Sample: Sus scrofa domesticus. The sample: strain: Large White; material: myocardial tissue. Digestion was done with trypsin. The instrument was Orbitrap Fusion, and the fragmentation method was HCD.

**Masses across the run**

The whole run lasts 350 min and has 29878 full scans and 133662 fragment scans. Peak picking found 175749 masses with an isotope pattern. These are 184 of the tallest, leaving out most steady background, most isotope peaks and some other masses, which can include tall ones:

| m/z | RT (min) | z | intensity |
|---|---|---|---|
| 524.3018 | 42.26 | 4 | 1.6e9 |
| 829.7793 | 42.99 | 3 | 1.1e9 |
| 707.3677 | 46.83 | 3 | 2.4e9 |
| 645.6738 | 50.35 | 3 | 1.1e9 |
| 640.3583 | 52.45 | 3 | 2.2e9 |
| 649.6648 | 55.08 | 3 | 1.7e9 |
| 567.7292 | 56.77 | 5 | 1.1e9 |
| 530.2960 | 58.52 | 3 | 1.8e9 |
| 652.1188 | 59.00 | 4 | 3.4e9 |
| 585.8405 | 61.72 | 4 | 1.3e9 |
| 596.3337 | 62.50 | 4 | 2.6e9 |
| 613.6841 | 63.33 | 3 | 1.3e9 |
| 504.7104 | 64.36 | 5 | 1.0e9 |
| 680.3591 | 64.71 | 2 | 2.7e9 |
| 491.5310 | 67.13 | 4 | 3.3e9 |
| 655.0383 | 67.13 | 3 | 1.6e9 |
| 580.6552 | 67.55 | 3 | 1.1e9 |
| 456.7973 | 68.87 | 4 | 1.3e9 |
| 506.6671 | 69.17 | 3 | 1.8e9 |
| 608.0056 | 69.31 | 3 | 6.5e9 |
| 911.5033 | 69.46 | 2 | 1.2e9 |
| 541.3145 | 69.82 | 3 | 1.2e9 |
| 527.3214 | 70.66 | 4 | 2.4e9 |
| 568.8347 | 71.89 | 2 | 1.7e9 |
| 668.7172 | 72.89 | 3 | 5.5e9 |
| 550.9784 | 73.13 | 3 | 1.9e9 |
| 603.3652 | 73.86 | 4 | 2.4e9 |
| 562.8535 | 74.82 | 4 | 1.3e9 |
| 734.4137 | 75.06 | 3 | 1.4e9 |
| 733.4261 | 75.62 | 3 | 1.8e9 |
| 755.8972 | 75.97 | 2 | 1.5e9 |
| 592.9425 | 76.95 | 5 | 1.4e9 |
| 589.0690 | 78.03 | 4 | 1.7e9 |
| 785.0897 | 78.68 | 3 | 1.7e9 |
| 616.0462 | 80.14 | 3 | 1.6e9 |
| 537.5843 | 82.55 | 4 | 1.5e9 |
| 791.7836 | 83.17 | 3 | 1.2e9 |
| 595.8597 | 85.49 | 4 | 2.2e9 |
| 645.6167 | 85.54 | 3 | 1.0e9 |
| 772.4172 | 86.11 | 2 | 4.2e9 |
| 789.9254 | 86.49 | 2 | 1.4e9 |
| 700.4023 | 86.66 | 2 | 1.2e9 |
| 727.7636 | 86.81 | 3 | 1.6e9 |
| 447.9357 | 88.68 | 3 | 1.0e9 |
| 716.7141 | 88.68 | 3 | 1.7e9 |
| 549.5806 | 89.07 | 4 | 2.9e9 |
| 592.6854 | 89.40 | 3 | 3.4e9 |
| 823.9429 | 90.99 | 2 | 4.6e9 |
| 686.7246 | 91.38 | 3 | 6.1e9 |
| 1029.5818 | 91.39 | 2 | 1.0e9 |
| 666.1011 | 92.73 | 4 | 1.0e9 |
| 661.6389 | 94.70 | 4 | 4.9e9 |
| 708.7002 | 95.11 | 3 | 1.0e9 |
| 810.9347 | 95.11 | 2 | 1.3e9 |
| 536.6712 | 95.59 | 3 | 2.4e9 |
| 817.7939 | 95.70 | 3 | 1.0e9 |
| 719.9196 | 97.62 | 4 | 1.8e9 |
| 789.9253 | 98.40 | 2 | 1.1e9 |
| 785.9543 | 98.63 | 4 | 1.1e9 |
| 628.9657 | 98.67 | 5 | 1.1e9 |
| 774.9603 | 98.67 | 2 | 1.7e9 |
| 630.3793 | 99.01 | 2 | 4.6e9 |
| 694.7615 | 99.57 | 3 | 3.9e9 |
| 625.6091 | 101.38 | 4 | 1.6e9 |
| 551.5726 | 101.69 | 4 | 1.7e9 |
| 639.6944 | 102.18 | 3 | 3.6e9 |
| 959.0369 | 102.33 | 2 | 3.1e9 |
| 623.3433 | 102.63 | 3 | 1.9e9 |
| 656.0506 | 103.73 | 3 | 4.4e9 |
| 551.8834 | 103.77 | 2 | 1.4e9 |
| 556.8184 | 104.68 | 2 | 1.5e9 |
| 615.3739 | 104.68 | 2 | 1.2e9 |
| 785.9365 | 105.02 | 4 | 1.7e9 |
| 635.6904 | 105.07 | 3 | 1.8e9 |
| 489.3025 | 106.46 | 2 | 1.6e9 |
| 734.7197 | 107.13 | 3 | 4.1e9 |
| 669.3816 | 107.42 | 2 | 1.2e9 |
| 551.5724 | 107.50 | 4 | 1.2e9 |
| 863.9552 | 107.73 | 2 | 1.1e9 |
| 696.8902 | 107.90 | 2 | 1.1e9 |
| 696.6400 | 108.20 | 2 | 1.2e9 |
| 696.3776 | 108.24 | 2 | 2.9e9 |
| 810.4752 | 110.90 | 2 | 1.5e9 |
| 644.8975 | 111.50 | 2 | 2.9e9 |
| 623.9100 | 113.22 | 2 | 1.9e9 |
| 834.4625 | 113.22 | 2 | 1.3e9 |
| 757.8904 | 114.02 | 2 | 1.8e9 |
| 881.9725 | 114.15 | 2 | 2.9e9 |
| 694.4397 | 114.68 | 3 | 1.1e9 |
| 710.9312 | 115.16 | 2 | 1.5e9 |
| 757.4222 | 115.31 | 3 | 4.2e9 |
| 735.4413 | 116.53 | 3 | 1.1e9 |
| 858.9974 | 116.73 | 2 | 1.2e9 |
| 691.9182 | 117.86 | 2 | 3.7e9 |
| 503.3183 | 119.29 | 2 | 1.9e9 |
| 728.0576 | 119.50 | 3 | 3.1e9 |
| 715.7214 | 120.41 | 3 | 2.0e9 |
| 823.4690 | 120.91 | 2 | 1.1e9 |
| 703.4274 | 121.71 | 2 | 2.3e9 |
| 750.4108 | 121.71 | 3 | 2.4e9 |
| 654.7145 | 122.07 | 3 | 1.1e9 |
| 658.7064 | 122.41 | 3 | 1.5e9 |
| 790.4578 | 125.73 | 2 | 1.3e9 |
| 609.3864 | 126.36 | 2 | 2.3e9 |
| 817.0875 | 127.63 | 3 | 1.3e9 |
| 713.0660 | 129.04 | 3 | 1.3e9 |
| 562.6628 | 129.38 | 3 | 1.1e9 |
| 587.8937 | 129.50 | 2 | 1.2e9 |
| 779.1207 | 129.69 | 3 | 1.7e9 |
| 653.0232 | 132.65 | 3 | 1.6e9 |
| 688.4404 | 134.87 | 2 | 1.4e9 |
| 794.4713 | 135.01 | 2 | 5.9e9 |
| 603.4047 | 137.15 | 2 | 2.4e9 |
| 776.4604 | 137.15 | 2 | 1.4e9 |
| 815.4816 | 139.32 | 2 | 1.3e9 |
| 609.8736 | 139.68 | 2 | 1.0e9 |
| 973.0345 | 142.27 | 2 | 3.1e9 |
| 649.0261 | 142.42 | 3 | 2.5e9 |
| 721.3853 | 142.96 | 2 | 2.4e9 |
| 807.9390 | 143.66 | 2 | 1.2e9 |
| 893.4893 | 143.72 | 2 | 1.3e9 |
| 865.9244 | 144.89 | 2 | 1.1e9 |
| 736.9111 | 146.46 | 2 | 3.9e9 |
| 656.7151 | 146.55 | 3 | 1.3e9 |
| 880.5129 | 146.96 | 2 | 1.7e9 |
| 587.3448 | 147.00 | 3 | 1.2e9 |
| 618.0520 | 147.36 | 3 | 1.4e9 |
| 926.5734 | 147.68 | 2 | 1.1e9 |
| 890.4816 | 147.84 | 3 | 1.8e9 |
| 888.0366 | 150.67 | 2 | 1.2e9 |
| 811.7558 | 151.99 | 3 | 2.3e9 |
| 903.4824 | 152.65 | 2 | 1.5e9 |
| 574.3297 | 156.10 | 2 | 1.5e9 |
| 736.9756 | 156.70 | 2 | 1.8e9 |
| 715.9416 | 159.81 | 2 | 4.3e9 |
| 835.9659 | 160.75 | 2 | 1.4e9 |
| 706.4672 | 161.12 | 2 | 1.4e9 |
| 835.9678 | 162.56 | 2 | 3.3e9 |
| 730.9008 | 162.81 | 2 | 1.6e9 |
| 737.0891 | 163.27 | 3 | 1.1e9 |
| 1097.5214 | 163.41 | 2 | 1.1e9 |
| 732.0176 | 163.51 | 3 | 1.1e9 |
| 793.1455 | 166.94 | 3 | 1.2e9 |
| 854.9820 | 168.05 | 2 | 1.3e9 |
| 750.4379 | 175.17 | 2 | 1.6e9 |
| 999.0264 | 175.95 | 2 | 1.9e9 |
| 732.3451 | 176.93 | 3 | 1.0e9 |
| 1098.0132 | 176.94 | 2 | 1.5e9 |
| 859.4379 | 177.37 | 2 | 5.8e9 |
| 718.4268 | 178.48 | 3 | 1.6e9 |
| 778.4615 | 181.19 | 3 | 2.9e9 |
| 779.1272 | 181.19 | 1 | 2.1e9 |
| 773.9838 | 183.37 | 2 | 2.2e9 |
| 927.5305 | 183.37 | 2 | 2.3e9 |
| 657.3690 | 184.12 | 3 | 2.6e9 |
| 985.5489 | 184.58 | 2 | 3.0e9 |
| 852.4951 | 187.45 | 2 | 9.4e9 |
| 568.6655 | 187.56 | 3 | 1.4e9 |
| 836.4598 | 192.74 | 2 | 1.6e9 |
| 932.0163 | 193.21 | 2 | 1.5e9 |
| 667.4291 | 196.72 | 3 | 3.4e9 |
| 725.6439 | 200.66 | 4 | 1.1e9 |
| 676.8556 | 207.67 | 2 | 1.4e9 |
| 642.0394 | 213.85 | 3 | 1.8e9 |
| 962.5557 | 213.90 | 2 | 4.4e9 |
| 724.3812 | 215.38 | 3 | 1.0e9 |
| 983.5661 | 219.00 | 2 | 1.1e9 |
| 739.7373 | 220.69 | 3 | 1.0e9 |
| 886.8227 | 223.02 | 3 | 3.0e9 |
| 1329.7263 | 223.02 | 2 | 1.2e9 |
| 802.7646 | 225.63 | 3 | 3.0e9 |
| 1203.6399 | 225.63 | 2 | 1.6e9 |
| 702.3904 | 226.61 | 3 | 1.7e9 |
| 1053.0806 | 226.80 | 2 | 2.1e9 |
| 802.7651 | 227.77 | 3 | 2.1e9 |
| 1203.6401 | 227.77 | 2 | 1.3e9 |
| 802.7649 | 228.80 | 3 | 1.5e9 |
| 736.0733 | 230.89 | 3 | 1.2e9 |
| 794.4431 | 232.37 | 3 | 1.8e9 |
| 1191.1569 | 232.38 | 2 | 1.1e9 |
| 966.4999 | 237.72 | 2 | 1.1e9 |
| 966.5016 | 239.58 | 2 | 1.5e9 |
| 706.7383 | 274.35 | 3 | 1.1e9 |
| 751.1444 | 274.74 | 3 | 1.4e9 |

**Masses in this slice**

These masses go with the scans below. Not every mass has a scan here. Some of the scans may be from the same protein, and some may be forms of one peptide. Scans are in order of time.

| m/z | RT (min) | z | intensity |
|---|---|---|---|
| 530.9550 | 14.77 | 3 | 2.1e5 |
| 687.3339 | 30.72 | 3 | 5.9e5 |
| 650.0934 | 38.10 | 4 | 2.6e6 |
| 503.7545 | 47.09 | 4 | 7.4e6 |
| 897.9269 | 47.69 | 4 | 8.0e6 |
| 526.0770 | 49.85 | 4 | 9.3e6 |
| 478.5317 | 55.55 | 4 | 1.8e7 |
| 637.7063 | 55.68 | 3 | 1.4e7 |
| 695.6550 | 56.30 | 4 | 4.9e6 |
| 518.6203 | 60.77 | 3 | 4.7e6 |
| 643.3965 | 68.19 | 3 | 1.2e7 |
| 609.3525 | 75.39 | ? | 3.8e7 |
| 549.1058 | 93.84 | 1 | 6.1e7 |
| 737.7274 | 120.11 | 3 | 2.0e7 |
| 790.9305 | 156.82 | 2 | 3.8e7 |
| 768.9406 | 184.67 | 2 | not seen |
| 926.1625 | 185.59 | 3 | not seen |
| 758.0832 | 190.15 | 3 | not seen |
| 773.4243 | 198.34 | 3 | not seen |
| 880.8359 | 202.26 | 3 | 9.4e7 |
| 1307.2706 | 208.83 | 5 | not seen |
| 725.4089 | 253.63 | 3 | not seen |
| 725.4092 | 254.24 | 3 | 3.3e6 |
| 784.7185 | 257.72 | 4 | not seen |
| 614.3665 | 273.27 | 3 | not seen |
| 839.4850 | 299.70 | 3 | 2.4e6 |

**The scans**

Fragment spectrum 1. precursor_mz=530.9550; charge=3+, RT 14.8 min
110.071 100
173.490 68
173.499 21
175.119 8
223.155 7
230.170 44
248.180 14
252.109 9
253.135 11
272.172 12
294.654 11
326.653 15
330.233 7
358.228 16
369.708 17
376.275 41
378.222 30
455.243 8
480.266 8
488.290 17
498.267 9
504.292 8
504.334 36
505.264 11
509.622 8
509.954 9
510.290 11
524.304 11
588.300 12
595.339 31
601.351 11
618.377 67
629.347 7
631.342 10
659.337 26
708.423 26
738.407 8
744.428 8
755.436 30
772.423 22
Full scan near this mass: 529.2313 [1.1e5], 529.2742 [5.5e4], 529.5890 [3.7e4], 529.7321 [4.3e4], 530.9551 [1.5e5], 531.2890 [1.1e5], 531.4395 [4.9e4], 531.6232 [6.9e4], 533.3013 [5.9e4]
Match: (+229.16)-QM(+15.99)M(+15.99)AIHNQK(+229.16) [near certain]
Source protein: ATP synthase F(0) complex subunit a (MT-ATP6, Q35915)
Marked peaks: {"imm. H": 110.071, "cleaved tag": 230.170, "int(HN)": 252.109, "a1": 330.233, "b1": 358.228, "y4-NH3 2+": 369.708, "y1": 376.275, "y4 2+": 378.222, "y2": 504.334, "b2": 505.264, "prec-CH4SO 3+": 509.622, "prec-CH4SO 3+ 13C": 509.954, "prec-CH4SO 3+ 13C2": 510.290, "b3-CH4SO": 588.300, "y3-NH3": 601.351, "y3": 618.377, "b4-CH4SO": 659.337, "y4-NH3": 738.407, "y4": 755.436, "b5-CH4SO": 772.423}

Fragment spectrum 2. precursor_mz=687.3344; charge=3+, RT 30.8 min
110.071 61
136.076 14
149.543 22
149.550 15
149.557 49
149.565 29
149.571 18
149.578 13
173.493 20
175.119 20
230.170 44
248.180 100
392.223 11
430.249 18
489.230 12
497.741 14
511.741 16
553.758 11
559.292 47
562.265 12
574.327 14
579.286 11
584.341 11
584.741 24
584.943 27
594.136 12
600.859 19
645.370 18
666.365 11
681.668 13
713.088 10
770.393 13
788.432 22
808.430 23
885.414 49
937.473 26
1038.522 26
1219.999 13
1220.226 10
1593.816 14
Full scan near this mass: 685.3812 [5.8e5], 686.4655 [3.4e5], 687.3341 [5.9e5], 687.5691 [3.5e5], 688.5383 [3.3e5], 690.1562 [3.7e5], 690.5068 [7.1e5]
Match: (+229.16)-AEEPNDHTEYASIQAR [near certain]
Source protein: Signal regulatory protein alpha (SIRPA, A0A8D0UDV2)
Marked peaks: {"imm. H": 110.071, "imm. Y": 136.076, "y1": 175.119, "cleaved tag": 230.170, "b2": 430.249, "b7 2+": 511.741, "b3": 559.292, "b8 2+": 562.265, "y5": 574.327, "y10-H2O 2+": 579.286, "y6": 645.370, "b5": 770.393, "y7": 808.430, "b6": 885.414, "y8": 937.473, "y9": 1038.522}

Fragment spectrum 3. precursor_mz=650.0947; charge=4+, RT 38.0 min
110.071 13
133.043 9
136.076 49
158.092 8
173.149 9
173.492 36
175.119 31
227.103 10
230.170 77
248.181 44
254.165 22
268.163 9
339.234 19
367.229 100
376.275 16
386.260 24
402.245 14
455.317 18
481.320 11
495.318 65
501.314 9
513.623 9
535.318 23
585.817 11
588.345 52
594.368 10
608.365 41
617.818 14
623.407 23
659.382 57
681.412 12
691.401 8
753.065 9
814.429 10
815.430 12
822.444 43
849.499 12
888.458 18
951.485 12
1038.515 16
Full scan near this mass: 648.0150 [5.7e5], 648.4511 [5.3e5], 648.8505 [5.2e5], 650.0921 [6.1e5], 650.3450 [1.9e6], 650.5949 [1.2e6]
Match: (+229.16)-HPAPK(+229.16)PEPSC(+57.02)SEYASVQVR [near certain]
Source protein: Signal regulatory protein alpha (SIRPA, A0A8D0UDV2)
Marked peaks: {"imm. H": 110.071, "imm. C(cam)": 133.043, "imm. Y": 136.076, "y1-NH3": 158.092, "y1": 175.119, "int(PE)": 227.103, "cleaved tag": 230.170, "b3 2+": 268.163, "a1": 339.234, "b1": 367.229, "y3": 402.245, "int(PK(+229.16))": 455.317, "b5 2+": 495.318, "y4": 501.314, "b3": 535.318, "y5": 588.345, "b7 2+": 608.365, "int(PAPK(+229.16))": 623.407, "y6": 659.382, "int(PK(+229.16)PE)": 681.412, "b9-H2O 2+": 691.401, "b11-NH3 2+": 815.430, "y7": 822.444, "int(PAPK(+229.16)PE)": 849.499, "b12 2+": 888.458, "y8": 951.485, "y9": 1038.515}

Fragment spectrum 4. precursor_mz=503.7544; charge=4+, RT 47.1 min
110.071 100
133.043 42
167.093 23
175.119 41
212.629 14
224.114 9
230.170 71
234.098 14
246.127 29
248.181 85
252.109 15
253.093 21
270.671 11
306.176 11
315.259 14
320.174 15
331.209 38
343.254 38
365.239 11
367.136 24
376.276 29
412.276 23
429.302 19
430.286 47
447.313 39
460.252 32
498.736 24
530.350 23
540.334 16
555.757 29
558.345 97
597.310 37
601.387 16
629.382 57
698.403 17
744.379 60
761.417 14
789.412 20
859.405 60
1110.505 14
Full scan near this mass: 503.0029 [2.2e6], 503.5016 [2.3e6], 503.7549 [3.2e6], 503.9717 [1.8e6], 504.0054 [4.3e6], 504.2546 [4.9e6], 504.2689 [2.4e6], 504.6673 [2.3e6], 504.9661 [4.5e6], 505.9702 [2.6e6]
Match: (+229.16)-LSQAC(+57.02)IGGHDFHEGVR [near certain]
Source protein: 3-hydroxyisobutyryl-CoA hydrolase (HIBCH, A0A4X1TIY1)
Marked peaks: {"imm. H": 110.071, "imm. C(cam)": 133.043, "y1": 175.119, "cleaved tag": 230.170, "int(GGH)": 252.109, "int(HD)": 253.093, "a1": 315.259, "y3": 331.209, "b1": 343.254, "int(GGHD)": 367.136, "b2-H2O": 412.276, "b2": 430.286, "y4": 460.252, "y8 2+": 498.736, "a3": 530.350, "b3-H2O": 540.334, "y10 2+": 555.757, "b3": 558.345, "y5": 597.310, "a4": 601.387, "b4": 629.382, "y6": 744.379, "a5": 761.417, "b5": 789.412, "y7": 859.405, "y10": 1110.505}

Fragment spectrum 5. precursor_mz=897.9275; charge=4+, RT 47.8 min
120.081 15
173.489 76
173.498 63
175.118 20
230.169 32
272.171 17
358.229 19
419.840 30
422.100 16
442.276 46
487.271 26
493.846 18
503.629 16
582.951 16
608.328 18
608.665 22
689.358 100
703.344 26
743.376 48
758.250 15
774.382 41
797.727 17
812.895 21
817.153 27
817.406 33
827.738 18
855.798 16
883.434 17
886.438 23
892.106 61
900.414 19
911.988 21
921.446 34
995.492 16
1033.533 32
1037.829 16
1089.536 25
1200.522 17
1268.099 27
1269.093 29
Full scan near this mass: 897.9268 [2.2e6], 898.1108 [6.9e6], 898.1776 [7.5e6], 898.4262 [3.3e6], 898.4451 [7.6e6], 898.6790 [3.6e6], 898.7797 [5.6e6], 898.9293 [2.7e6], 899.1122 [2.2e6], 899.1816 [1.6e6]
Match: none found

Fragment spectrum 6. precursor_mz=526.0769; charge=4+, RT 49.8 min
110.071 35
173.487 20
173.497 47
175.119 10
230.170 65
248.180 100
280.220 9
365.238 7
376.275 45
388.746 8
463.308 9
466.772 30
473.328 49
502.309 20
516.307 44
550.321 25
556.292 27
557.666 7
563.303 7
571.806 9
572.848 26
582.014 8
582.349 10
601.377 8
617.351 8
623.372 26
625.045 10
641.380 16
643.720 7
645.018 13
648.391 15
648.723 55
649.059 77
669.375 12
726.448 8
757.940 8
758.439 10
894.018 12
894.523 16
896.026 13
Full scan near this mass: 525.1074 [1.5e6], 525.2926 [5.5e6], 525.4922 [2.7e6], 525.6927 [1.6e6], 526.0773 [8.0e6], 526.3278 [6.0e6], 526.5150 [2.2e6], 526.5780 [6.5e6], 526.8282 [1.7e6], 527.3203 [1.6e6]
Match: (+229.16)-K(+229.16)GC(+57.02)AGVITLNRPK(+229.16) [near certain]
Source protein: 3-hydroxyisobutyryl-CoA hydrolase (HIBCH, A0A4X1TIY1)
Marked peaks: {"cleaved tag": 230.170, "y1": 376.275, "b5 2+": 466.772, "y2": 473.328, "b6 2+": 516.307, "b7 2+": 572.848, "b8 2+": 623.372, "y4-NH3": 726.448, "y12 2+": 757.940, "y12 2+ 13C": 758.439}

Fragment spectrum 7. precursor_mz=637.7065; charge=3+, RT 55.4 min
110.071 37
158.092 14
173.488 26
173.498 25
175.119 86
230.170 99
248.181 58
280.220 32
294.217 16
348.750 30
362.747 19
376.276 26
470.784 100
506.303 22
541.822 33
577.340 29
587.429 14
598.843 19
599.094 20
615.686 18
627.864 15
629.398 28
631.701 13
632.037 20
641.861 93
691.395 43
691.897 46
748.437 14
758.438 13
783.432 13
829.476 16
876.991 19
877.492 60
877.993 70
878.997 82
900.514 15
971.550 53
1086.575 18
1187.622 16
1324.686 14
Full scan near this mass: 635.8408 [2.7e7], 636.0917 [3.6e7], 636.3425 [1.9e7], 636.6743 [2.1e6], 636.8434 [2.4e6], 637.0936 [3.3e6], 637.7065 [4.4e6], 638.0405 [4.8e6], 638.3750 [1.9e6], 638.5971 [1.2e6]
Match: (+229.16)-K(+229.16)HTDAAAEVLLER [near certain]
Source protein: 3-hydroxyisobutyryl-CoA hydrolase (HIBCH, A0A4X1TIY1)
Marked peaks: {"imm. H": 110.071, "y1-NH3": 158.092, "y1": 175.119, "cleaved tag": 230.170, "b1 2+": 294.217, "b2 2+": 362.747, "b4 2+": 470.784, "b5 2+": 506.303, "b6 2+": 541.822, "b7 2+": 577.340, "b1": 587.429, "y5": 629.398, "prec-H2O 3+": 631.701, "prec-NH3 3+": 632.037, "b8 2+": 641.861, "b9 2+": 691.395, "b9 2+ 13C": 691.897, "y6": 758.438, "y7": 829.476, "y8": 900.514, "y9": 971.550, "y10": 1086.575, "y11": 1187.622, "y12": 1324.686}

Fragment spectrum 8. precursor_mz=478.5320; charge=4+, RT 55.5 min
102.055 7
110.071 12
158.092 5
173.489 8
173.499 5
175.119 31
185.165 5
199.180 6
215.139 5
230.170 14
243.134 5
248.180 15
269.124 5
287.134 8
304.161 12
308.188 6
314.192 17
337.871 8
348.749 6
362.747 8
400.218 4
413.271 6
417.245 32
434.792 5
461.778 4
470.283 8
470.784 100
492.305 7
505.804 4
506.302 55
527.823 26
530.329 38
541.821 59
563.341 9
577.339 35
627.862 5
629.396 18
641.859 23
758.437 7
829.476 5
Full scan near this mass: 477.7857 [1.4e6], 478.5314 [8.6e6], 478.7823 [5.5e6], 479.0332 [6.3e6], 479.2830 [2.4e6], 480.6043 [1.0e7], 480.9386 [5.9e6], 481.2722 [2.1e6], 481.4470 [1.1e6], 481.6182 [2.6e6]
The same neutral mass as scan 7, at another charge and at about the same time. Shared peaks include scan 7's b5 2+, b6 2+, b7 2+, b8 2+, y1, y5, y6 and y7.
Match: (+229.16)-K(+229.16)HTDAAAEVLLER [near certain]
Source protein: 3-hydroxyisobutyryl-CoA hydrolase (HIBCH, A0A4X1TIY1)
Marked peaks: {"imm. E": 102.055, "imm. H": 110.071, "y1-NH3": 158.092, "y1": 175.119, "int(LE-CO)": 215.139, "cleaved tag": 230.170, "int(LE)": 243.134, "y2-NH3": 287.134, "y2": 304.161, "b4 3+": 314.192, "b5 3+": 337.871, "b2 2+": 362.747, "y3-NH3": 400.218, "b3 2+": 413.271, "y3": 417.245, "b4-H2O 2+": 461.778, "b4 2+": 470.784, "b5 2+": 506.302, "y4": 530.329, "b6 2+": 541.821, "b7 2+": 577.339, "y5": 629.396, "b8 2+": 641.859, "y6": 758.437, "y7": 829.476}

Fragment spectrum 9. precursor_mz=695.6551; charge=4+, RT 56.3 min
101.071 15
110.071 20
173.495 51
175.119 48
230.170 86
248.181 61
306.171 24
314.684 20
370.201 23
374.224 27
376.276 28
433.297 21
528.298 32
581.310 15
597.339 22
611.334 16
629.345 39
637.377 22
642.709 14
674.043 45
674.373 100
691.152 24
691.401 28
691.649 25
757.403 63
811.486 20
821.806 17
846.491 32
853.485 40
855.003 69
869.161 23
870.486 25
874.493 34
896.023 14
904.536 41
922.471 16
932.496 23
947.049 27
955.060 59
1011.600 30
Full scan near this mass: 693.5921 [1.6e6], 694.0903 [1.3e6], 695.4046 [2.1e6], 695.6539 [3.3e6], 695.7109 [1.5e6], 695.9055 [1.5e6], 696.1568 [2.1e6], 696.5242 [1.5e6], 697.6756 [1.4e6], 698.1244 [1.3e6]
Match: (+229.16)-SGPGTQLTVSAK(+229.16)PSRPVVSGPAAR via the M+1 peak [very likely]
Source protein: Signal regulatory protein alpha (SIRPA, A0A8D0UDV2)
Marked peaks: {"imm. Q": 101.071, "y1": 175.119, "cleaved tag": 230.170, "b2": 374.224, "b4": 528.298, "y12 2+": 597.339, "b5-H2O": 611.334, "b5": 629.345, "b15 3+": 642.709, "prec-NH3 4+": 691.152, "prec-NH3 4+ 13C": 691.401, "prec-NH3 4+ 13C2": 691.649, "b6": 757.403, "y14 2+": 811.486, "y15-NH3 2+": 846.491, "y9": 853.485, "y15 2+": 855.003, "b7": 870.486, "y16-NH3 2+": 896.023, "y16 2+": 904.536, "y17 2+": 955.060, "y18 2+": 1011.600}

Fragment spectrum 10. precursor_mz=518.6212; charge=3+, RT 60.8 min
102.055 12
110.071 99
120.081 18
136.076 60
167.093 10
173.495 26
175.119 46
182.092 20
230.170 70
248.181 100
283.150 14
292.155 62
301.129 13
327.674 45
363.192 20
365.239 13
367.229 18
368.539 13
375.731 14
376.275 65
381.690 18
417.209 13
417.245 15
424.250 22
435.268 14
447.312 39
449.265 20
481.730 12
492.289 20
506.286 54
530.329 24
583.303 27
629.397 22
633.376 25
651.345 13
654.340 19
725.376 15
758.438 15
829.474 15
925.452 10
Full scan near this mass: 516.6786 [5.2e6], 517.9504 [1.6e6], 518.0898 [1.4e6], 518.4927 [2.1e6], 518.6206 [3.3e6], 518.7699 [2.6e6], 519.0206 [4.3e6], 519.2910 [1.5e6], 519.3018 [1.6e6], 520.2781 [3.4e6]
Compared with scan 7, this peptide measures about 357.26 Da lighter. Recurring here: that scan's y1, y5, y6 and y7. Moved by the same mass, divided by the ion's charge: scan 7's b4 2+ to 292.155 (b3 2+ here), b5 2+ to 327.674 (b4 2+ here), b6 2+ to 363.192 (b5 2+ here).
Match: (+229.16)-HTDAAAEVLLER [near certain]
Source protein: 3-hydroxyisobutyryl-CoA hydrolase (HIBCH, A0A4X1TIY1)
Marked peaks: {"imm. E": 102.055, "imm. H": 110.071, "y1": 175.119, "cleaved tag": 230.170, "b3-H2O 2+": 283.150, "b3 2+": 292.155, "b4 2+": 327.674, "b5 2+": 363.192, "b1": 367.229, "y3": 417.245, "y4": 530.329, "b3": 583.303, "y5": 629.397, "b4": 654.340, "b5": 725.376, "y6": 758.438, "y7": 829.474, "b7": 925.452}

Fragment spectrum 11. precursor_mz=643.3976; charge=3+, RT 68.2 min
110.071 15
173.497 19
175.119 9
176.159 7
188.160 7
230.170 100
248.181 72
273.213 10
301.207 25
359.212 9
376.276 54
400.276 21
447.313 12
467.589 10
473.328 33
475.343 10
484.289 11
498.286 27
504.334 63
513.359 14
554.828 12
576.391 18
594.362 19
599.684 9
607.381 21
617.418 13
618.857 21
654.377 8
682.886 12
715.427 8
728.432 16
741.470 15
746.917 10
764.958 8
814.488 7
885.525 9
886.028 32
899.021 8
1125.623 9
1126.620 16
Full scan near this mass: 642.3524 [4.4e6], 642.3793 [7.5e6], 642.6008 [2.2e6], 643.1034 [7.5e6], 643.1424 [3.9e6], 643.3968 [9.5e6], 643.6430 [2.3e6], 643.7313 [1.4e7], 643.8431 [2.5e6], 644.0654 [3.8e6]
Match: (+229.16)-AVLIDK(+229.16)DQNPK(+229.16) [near certain]
Source protein: 3-hydroxyisobutyryl-CoA hydrolase (HIBCH, A0A4X1TIY1)
Marked peaks: {"cleaved tag": 230.170, "a1": 273.213, "b1": 301.207, "y1": 376.276, "b2": 400.276, "y2": 473.328, "b3": 513.359, "y6 2+": 594.362, "b7 2+": 607.381, "y4": 715.427, "b9 2+": 728.432, "b5": 741.470, "y9 2+": 764.958, "y10 2+": 814.488}

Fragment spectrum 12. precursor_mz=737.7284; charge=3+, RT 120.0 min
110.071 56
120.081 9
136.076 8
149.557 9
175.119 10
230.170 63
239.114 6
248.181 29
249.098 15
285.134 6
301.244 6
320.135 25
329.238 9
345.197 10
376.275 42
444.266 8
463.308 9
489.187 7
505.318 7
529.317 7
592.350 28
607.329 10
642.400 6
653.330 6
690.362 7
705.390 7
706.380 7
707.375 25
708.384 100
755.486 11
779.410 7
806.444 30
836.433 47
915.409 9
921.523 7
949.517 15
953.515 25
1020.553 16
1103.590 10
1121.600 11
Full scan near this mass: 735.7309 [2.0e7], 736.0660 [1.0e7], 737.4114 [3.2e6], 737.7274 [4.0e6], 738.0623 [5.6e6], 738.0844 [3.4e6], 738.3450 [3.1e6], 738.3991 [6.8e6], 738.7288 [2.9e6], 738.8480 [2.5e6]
Match: (+229.16)-DVYTAGIATHFVDSEK(+229.16) [near certain]
Source protein: 3-hydroxyisobutyryl-CoA hydrolase (HIBCH, A0A4X1TIY1)
Marked peaks: {"imm. H": 110.071, "imm. F": 120.081, "imm. Y": 136.076, "cleaved tag": 230.170, "int(TH)": 239.114, "int(HF)": 285.134, "b1": 345.197, "y1": 376.275, "b2": 444.266, "y2": 505.318, "y3": 592.350, "b3": 607.329, "b4-H2O": 690.362, "y4": 707.375, "b5": 779.410, "y5": 806.444, "b6": 836.433, "a7": 921.523, "b7": 949.517, "y6": 953.515, "b8": 1020.553, "b9-H2O": 1103.590, "b9": 1121.600}

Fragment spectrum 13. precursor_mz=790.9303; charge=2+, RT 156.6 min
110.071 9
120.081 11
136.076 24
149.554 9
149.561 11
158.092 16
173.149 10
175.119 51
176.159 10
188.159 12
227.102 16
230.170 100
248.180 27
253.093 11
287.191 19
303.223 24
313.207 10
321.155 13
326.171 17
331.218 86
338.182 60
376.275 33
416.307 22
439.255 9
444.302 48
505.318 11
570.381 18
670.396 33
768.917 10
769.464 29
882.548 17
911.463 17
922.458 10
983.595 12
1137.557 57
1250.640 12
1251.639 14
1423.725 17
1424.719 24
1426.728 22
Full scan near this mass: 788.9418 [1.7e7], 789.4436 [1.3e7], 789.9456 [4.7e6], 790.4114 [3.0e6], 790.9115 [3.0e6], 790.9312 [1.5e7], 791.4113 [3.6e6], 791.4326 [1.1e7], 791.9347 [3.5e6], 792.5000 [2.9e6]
Match: (+229.16)-TLPEVLTMEYR [near certain]
Source protein: 3-hydroxyisobutyryl-CoA hydrolase (HIBCH, A0A4X1TIY1)
Marked peaks: {"imm. Y": 136.076, "y1-NH3": 158.092, "y1": 175.119, "int(PE)": 227.102, "cleaved tag": 230.170, "a1": 303.223, "y2-NH3": 321.155, "int(PEV)": 326.171, "b1": 331.218, "y2": 338.182, "a2": 416.307, "int(LPEV)": 439.255, "b2": 444.302, "b4": 670.396, "b5": 769.464, "b6": 882.548, "y7": 911.463, "b7": 983.595, "y9": 1137.557, "y10": 1250.640, "y10 13C": 1251.639}

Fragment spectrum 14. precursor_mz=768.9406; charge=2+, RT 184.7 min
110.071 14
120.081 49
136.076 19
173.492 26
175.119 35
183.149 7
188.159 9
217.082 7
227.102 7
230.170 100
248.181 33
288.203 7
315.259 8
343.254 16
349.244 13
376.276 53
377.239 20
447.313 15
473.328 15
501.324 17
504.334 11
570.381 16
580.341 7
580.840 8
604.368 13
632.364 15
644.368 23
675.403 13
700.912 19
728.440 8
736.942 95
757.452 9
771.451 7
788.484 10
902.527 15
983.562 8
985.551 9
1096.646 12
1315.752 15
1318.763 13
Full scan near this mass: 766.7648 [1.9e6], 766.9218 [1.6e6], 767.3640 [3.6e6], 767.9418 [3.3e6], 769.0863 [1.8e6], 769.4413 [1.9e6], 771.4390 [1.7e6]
Match: (+229.16)-FLNALNLSM(+15.99)IR [near certain]
Source protein: 3-hydroxyisobutyryl-CoA hydrolase (HIBCH, A0A4X1TIY1)
Marked peaks: {"imm. F": 120.081, "y1": 175.119, "cleaved tag": 230.170, "y2": 288.203, "a1": 349.244, "b1": 377.239, "b3": 604.368, "b4": 675.403, "prec-CH4SO 2+": 736.942, "b5": 788.484, "b6": 902.527, "y9-CH4SO": 983.562, "y10-CH4SO": 1096.646}

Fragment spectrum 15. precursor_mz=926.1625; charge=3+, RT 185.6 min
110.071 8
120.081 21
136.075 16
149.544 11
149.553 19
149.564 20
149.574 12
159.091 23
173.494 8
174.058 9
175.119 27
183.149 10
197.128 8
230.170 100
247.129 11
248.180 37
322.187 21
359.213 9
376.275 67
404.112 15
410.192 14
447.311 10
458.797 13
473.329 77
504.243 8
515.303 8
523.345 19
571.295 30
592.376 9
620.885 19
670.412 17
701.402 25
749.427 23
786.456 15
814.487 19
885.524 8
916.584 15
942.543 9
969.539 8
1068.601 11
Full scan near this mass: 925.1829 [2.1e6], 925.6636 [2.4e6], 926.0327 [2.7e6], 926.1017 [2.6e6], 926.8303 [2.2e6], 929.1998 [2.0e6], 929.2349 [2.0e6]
Match: (+229.16)-EITQIQDNNDITYADLNLPK(+229.16) [very likely]
Source protein: Signal regulatory protein alpha (SIRPA, A0A8D0UDV2)
Marked peaks: {"imm. Y": 136.075, "cleaved tag": 230.170, "b1": 359.213, "y1": 376.275, "y2": 473.329, "b4": 701.402, "b5": 814.487, "b6": 942.543}

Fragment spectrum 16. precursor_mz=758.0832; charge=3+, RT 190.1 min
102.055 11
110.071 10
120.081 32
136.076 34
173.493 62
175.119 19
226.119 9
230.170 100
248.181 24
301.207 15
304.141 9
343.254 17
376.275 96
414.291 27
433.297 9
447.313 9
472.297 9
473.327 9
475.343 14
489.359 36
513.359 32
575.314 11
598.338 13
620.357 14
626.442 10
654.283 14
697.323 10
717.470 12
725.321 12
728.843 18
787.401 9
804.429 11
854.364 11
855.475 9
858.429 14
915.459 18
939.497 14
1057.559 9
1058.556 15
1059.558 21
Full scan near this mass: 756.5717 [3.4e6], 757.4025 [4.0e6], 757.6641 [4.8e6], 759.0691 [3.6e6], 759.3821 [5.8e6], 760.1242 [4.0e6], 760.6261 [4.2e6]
Match: (+229.16)-FGSFEIFK(+229.16)PADELTGR [very likely]
Source protein: Selenoprotein O (A0A8D1RIZ6)
Marked peaks: {"imm. E": 102.055, "imm. F": 120.081, "y1": 175.119, "cleaved tag": 230.170, "y5": 575.314, "y8": 858.429, "y15-H2O 2+": 939.497, "b7": 1057.559}

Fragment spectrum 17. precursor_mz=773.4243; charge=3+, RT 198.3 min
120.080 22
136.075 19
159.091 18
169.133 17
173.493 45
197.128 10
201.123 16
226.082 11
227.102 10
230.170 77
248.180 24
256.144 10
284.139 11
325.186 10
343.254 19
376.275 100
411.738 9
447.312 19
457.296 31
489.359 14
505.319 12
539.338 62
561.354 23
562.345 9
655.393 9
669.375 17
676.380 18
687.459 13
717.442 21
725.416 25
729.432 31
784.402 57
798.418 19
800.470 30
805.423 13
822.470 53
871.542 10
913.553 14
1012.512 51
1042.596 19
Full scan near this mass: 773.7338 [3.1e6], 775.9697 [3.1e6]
Match: (+229.16)-LTVADALEPVQFEDGQK(+229.16) [near certain]
Source protein: cAMP-dependent protein kinase type I-alpha regulatory subunit (PRKAR1A, P07802)
Marked peaks: {"imm. F": 120.080, "cleaved tag": 230.170, "int(PVQ)": 325.186, "b1": 343.254, "y1": 376.275, "y3": 561.354, "y4": 676.380, "b5": 729.432, "b6": 800.470, "y5": 805.423, "b7": 913.553, "b8": 1042.596}
Likely also present: (+229.16)-INPDDIDLENEPWYK(+229.16) (3+, m/z 773.73): b2 457.296, y2 539.338, b4 669.375, y3 725.416, b5 784.402, y4 822.470, b7 1012.512

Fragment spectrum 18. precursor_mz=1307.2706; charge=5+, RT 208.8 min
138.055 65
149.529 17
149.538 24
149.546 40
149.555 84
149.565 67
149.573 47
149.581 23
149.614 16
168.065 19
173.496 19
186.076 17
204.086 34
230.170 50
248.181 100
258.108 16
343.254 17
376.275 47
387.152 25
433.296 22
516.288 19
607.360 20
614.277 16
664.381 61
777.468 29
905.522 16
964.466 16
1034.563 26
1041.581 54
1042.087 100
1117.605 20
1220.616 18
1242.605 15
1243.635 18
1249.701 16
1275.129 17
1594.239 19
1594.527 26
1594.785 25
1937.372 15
Match: no confident match

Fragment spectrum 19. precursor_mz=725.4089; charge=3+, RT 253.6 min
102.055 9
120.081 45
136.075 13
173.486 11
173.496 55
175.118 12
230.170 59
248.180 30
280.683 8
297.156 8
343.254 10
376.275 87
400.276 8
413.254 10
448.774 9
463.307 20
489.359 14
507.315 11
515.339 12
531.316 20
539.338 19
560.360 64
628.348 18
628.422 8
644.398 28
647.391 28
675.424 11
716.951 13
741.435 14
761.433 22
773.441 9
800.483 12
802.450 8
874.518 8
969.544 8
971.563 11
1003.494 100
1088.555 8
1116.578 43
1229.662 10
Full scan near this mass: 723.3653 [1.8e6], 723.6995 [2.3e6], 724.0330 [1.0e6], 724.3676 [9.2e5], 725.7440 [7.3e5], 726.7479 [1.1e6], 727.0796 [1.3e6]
Match: (+229.16)-LGMLEDDLLALNSPSK(+229.16) [near certain]
Source protein: 3-hydroxyisobutyryl-CoA hydrolase (HIBCH, A0A4X1TIY1)
Marked peaks: {"imm. E": 102.055, "cleaved tag": 230.170, "y3 2+": 280.683, "b1": 343.254, "y1": 376.275, "b2": 400.276, "y2": 463.307, "b3": 531.316, "y3": 560.360, "b4": 644.398, "y4": 647.391, "y5": 761.433, "b5": 773.441, "y6": 874.518, "b7": 1003.494, "b8": 1116.578, "b9": 1229.662}

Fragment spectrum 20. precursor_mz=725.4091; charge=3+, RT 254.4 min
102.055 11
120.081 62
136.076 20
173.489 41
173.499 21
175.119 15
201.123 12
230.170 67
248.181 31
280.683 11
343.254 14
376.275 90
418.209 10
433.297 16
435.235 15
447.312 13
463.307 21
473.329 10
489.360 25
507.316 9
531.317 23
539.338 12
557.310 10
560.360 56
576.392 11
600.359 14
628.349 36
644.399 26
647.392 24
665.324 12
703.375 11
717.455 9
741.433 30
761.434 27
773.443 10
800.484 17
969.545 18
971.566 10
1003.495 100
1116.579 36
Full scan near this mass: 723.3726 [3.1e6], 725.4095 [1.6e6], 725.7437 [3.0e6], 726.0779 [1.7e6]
The same precursor as scan 19. Recurring here: scan 19's b7, b8, y1, y2, y3, y3 2+, y4 and y5.
Match: (+229.16)-LGMLEDDLLALNSPSK(+229.16) [near certain]
Source protein: 3-hydroxyisobutyryl-CoA hydrolase (HIBCH, A0A4X1TIY1)
Marked peaks: {"imm. E": 102.055, "cleaved tag": 230.170, "y3 2+": 280.683, "b1": 343.254, "y1": 376.275, "y2": 463.307, "b3": 531.317, "y3": 560.360, "b4": 644.399, "y4": 647.392, "y5": 761.434, "b5": 773.443, "b7": 1003.495, "b8": 1116.579}

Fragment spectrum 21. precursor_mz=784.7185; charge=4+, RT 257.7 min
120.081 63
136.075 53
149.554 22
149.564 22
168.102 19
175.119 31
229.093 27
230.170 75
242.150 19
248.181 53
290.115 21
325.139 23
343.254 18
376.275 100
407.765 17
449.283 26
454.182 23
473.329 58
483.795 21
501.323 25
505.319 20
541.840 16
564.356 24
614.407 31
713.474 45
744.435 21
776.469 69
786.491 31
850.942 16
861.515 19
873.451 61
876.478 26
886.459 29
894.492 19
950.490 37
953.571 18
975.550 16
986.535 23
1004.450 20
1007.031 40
Match: (+229.16)-TGIIVTTSEAVLLQLVADK(+229.16)DHPK(+229.16) [very likely]
Source protein: Isochorismatase domain-containing protein 1 (ISOC1, A0A5G2QNV7)
Marked peaks: {"cleaved tag": 230.170, "y1": 376.275, "y2": 473.329, "b3": 501.323, "y5 2+": 541.840, "b4": 614.407, "b5": 713.474, "y11 2+": 861.515}

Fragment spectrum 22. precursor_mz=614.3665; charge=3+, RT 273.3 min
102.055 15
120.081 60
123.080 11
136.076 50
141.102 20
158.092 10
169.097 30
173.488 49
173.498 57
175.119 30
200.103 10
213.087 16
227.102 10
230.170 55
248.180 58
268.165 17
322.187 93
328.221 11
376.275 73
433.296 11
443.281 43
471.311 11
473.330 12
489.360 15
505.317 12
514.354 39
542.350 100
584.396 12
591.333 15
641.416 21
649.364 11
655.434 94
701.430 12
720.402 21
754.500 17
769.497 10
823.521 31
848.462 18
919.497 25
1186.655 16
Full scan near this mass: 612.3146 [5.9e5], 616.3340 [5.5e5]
Match: (+229.16)-VNVIPAVAQAIVDFR [near certain]
Source protein: Peptidase M20 domain containing 1 (PM20D1, A0A5G2QYA9)
Marked peaks: {"imm. F": 120.081, "int(PA-CO)": 141.102, "y1-NH3": 158.092, "int(PA)": 169.097, "y1": 175.119, "int(AQ)": 200.103, "cleaved tag": 230.170, "int(PAV)": 268.165, "y2": 322.187, "b2": 443.281, "a3": 514.354, "b3": 542.350, "y5": 649.364, "b4": 655.434, "y6": 720.402, "b6": 823.521, "y7": 848.462, "y8": 919.497, "y11": 1186.655}

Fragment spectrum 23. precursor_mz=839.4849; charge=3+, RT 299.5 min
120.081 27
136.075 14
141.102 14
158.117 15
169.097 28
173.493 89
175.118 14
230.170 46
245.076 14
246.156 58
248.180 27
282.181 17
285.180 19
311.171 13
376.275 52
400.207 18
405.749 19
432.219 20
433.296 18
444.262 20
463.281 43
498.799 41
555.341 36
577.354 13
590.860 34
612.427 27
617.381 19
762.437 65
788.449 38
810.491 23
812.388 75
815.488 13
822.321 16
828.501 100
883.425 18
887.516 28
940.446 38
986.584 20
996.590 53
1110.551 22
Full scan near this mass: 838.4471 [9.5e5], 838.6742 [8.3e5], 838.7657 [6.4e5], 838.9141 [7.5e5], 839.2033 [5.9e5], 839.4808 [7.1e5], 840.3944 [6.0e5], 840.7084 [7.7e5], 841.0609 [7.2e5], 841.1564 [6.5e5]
Match: (+229.16)-VVALSEPALALLGLGAPPADADAR [very likely]
Source protein: Selenoprotein O (A0A8D1RIZ6)
Marked peaks: {"y1": 175.118, "cleaved tag": 230.170, "y2": 246.156, "int(PAL)": 282.181, "y4": 432.219, "b4": 612.427, "b6-H2O": 810.491, "y8": 812.388, "b6": 828.501, "y9": 883.425, "y10": 940.446, "b8": 996.590, "y12": 1110.551}

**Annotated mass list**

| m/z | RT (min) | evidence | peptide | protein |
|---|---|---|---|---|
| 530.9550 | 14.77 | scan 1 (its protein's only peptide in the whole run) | (+229.16)-QM(+15.99)M(+15.99)AIHNQK(+229.16) | MT-ATP6 (rests on one peptide) |
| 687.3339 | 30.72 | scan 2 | (+229.16)-AEEPNDHTEYASIQAR | SIRPA |
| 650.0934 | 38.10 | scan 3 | (+229.16)-HPAPK(+229.16)PEPSC(+57.02)SEYASVQVR | SIRPA |
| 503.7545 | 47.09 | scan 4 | (+229.16)-LSQAC(+57.02)IGGHDFHEGVR | HIBCH |
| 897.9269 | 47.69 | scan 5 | unlabelled | - |
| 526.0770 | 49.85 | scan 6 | (+229.16)-K(+229.16)GC(+57.02)AGVITLNRPK(+229.16) | HIBCH |
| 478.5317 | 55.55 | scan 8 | (+229.16)-K(+229.16)HTDAAAEVLLER | HIBCH |
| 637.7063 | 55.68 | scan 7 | (+229.16)-K(+229.16)HTDAAAEVLLER | HIBCH |
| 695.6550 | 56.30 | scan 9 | (+229.16)-SGPGTQLTVSAK(+229.16)PSRPVVSGPAAR via the M+1 peak | SIRPA |
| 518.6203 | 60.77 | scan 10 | (+229.16)-HTDAAAEVLLER | HIBCH |
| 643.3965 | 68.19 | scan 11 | (+229.16)-AVLIDK(+229.16)DQNPK(+229.16) | HIBCH |
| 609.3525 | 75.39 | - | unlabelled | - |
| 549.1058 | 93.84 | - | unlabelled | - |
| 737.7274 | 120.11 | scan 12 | (+229.16)-DVYTAGIATHFVDSEK(+229.16) | HIBCH |
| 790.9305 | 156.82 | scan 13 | (+229.16)-TLPEVLTMEYR | HIBCH |
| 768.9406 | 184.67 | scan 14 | (+229.16)-FLNALNLSM(+15.99)IR | HIBCH |
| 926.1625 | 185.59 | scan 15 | (+229.16)-EITQIQDNNDITYADLNLPK(+229.16) | SIRPA |
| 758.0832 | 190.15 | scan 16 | (+229.16)-FGSFEIFK(+229.16)PADELTGR | Selenoprotein O (A0A8D1RIZ6) |
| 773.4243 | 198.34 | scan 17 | (+229.16)-LTVADALEPVQFEDGQK(+229.16) | PRKAR1A |
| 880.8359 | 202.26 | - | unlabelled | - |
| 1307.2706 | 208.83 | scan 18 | unlabelled | - |
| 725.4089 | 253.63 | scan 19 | (+229.16)-LGMLEDDLLALNSPSK(+229.16) | HIBCH |
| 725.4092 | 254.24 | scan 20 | (+229.16)-LGMLEDDLLALNSPSK(+229.16) | HIBCH |
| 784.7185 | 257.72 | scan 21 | (+229.16)-TGIIVTTSEAVLLQLVADK(+229.16)DHPK(+229.16) | ISOC1 |
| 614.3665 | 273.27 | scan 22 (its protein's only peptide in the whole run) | (+229.16)-VNVIPAVAQAIVDFR | PM20D1 (rests on one peptide) |
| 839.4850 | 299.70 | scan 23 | (+229.16)-VVALSEPALALLGLGAPPADADAR | Selenoprotein O (A0A8D1RIZ6) |

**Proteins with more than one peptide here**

- Scans 2, 3, 9 and 15: 4 peptides of Signal regulatory protein alpha (SIRPA, A0A8D0UDV2). These scans cover residues 181-204, 462-481, 489-504 and 529-547 of its 549 residues.
- Scans 4, 6, 7, 8, 10, 11, 12, 13, 14, 19 and 20: 9 peptides of 3-hydroxyisobutyryl-CoA hydrolase (HIBCH, A0A4X1TIY1). These scans cover residues 30-66, 206-237 and 321-358 of its 386 residues.
- Scans 16 and 23: 2 peptides of Selenoprotein O (A0A8D1RIZ6). These scans cover residues 95-118 and 259-274 of its 671 residues.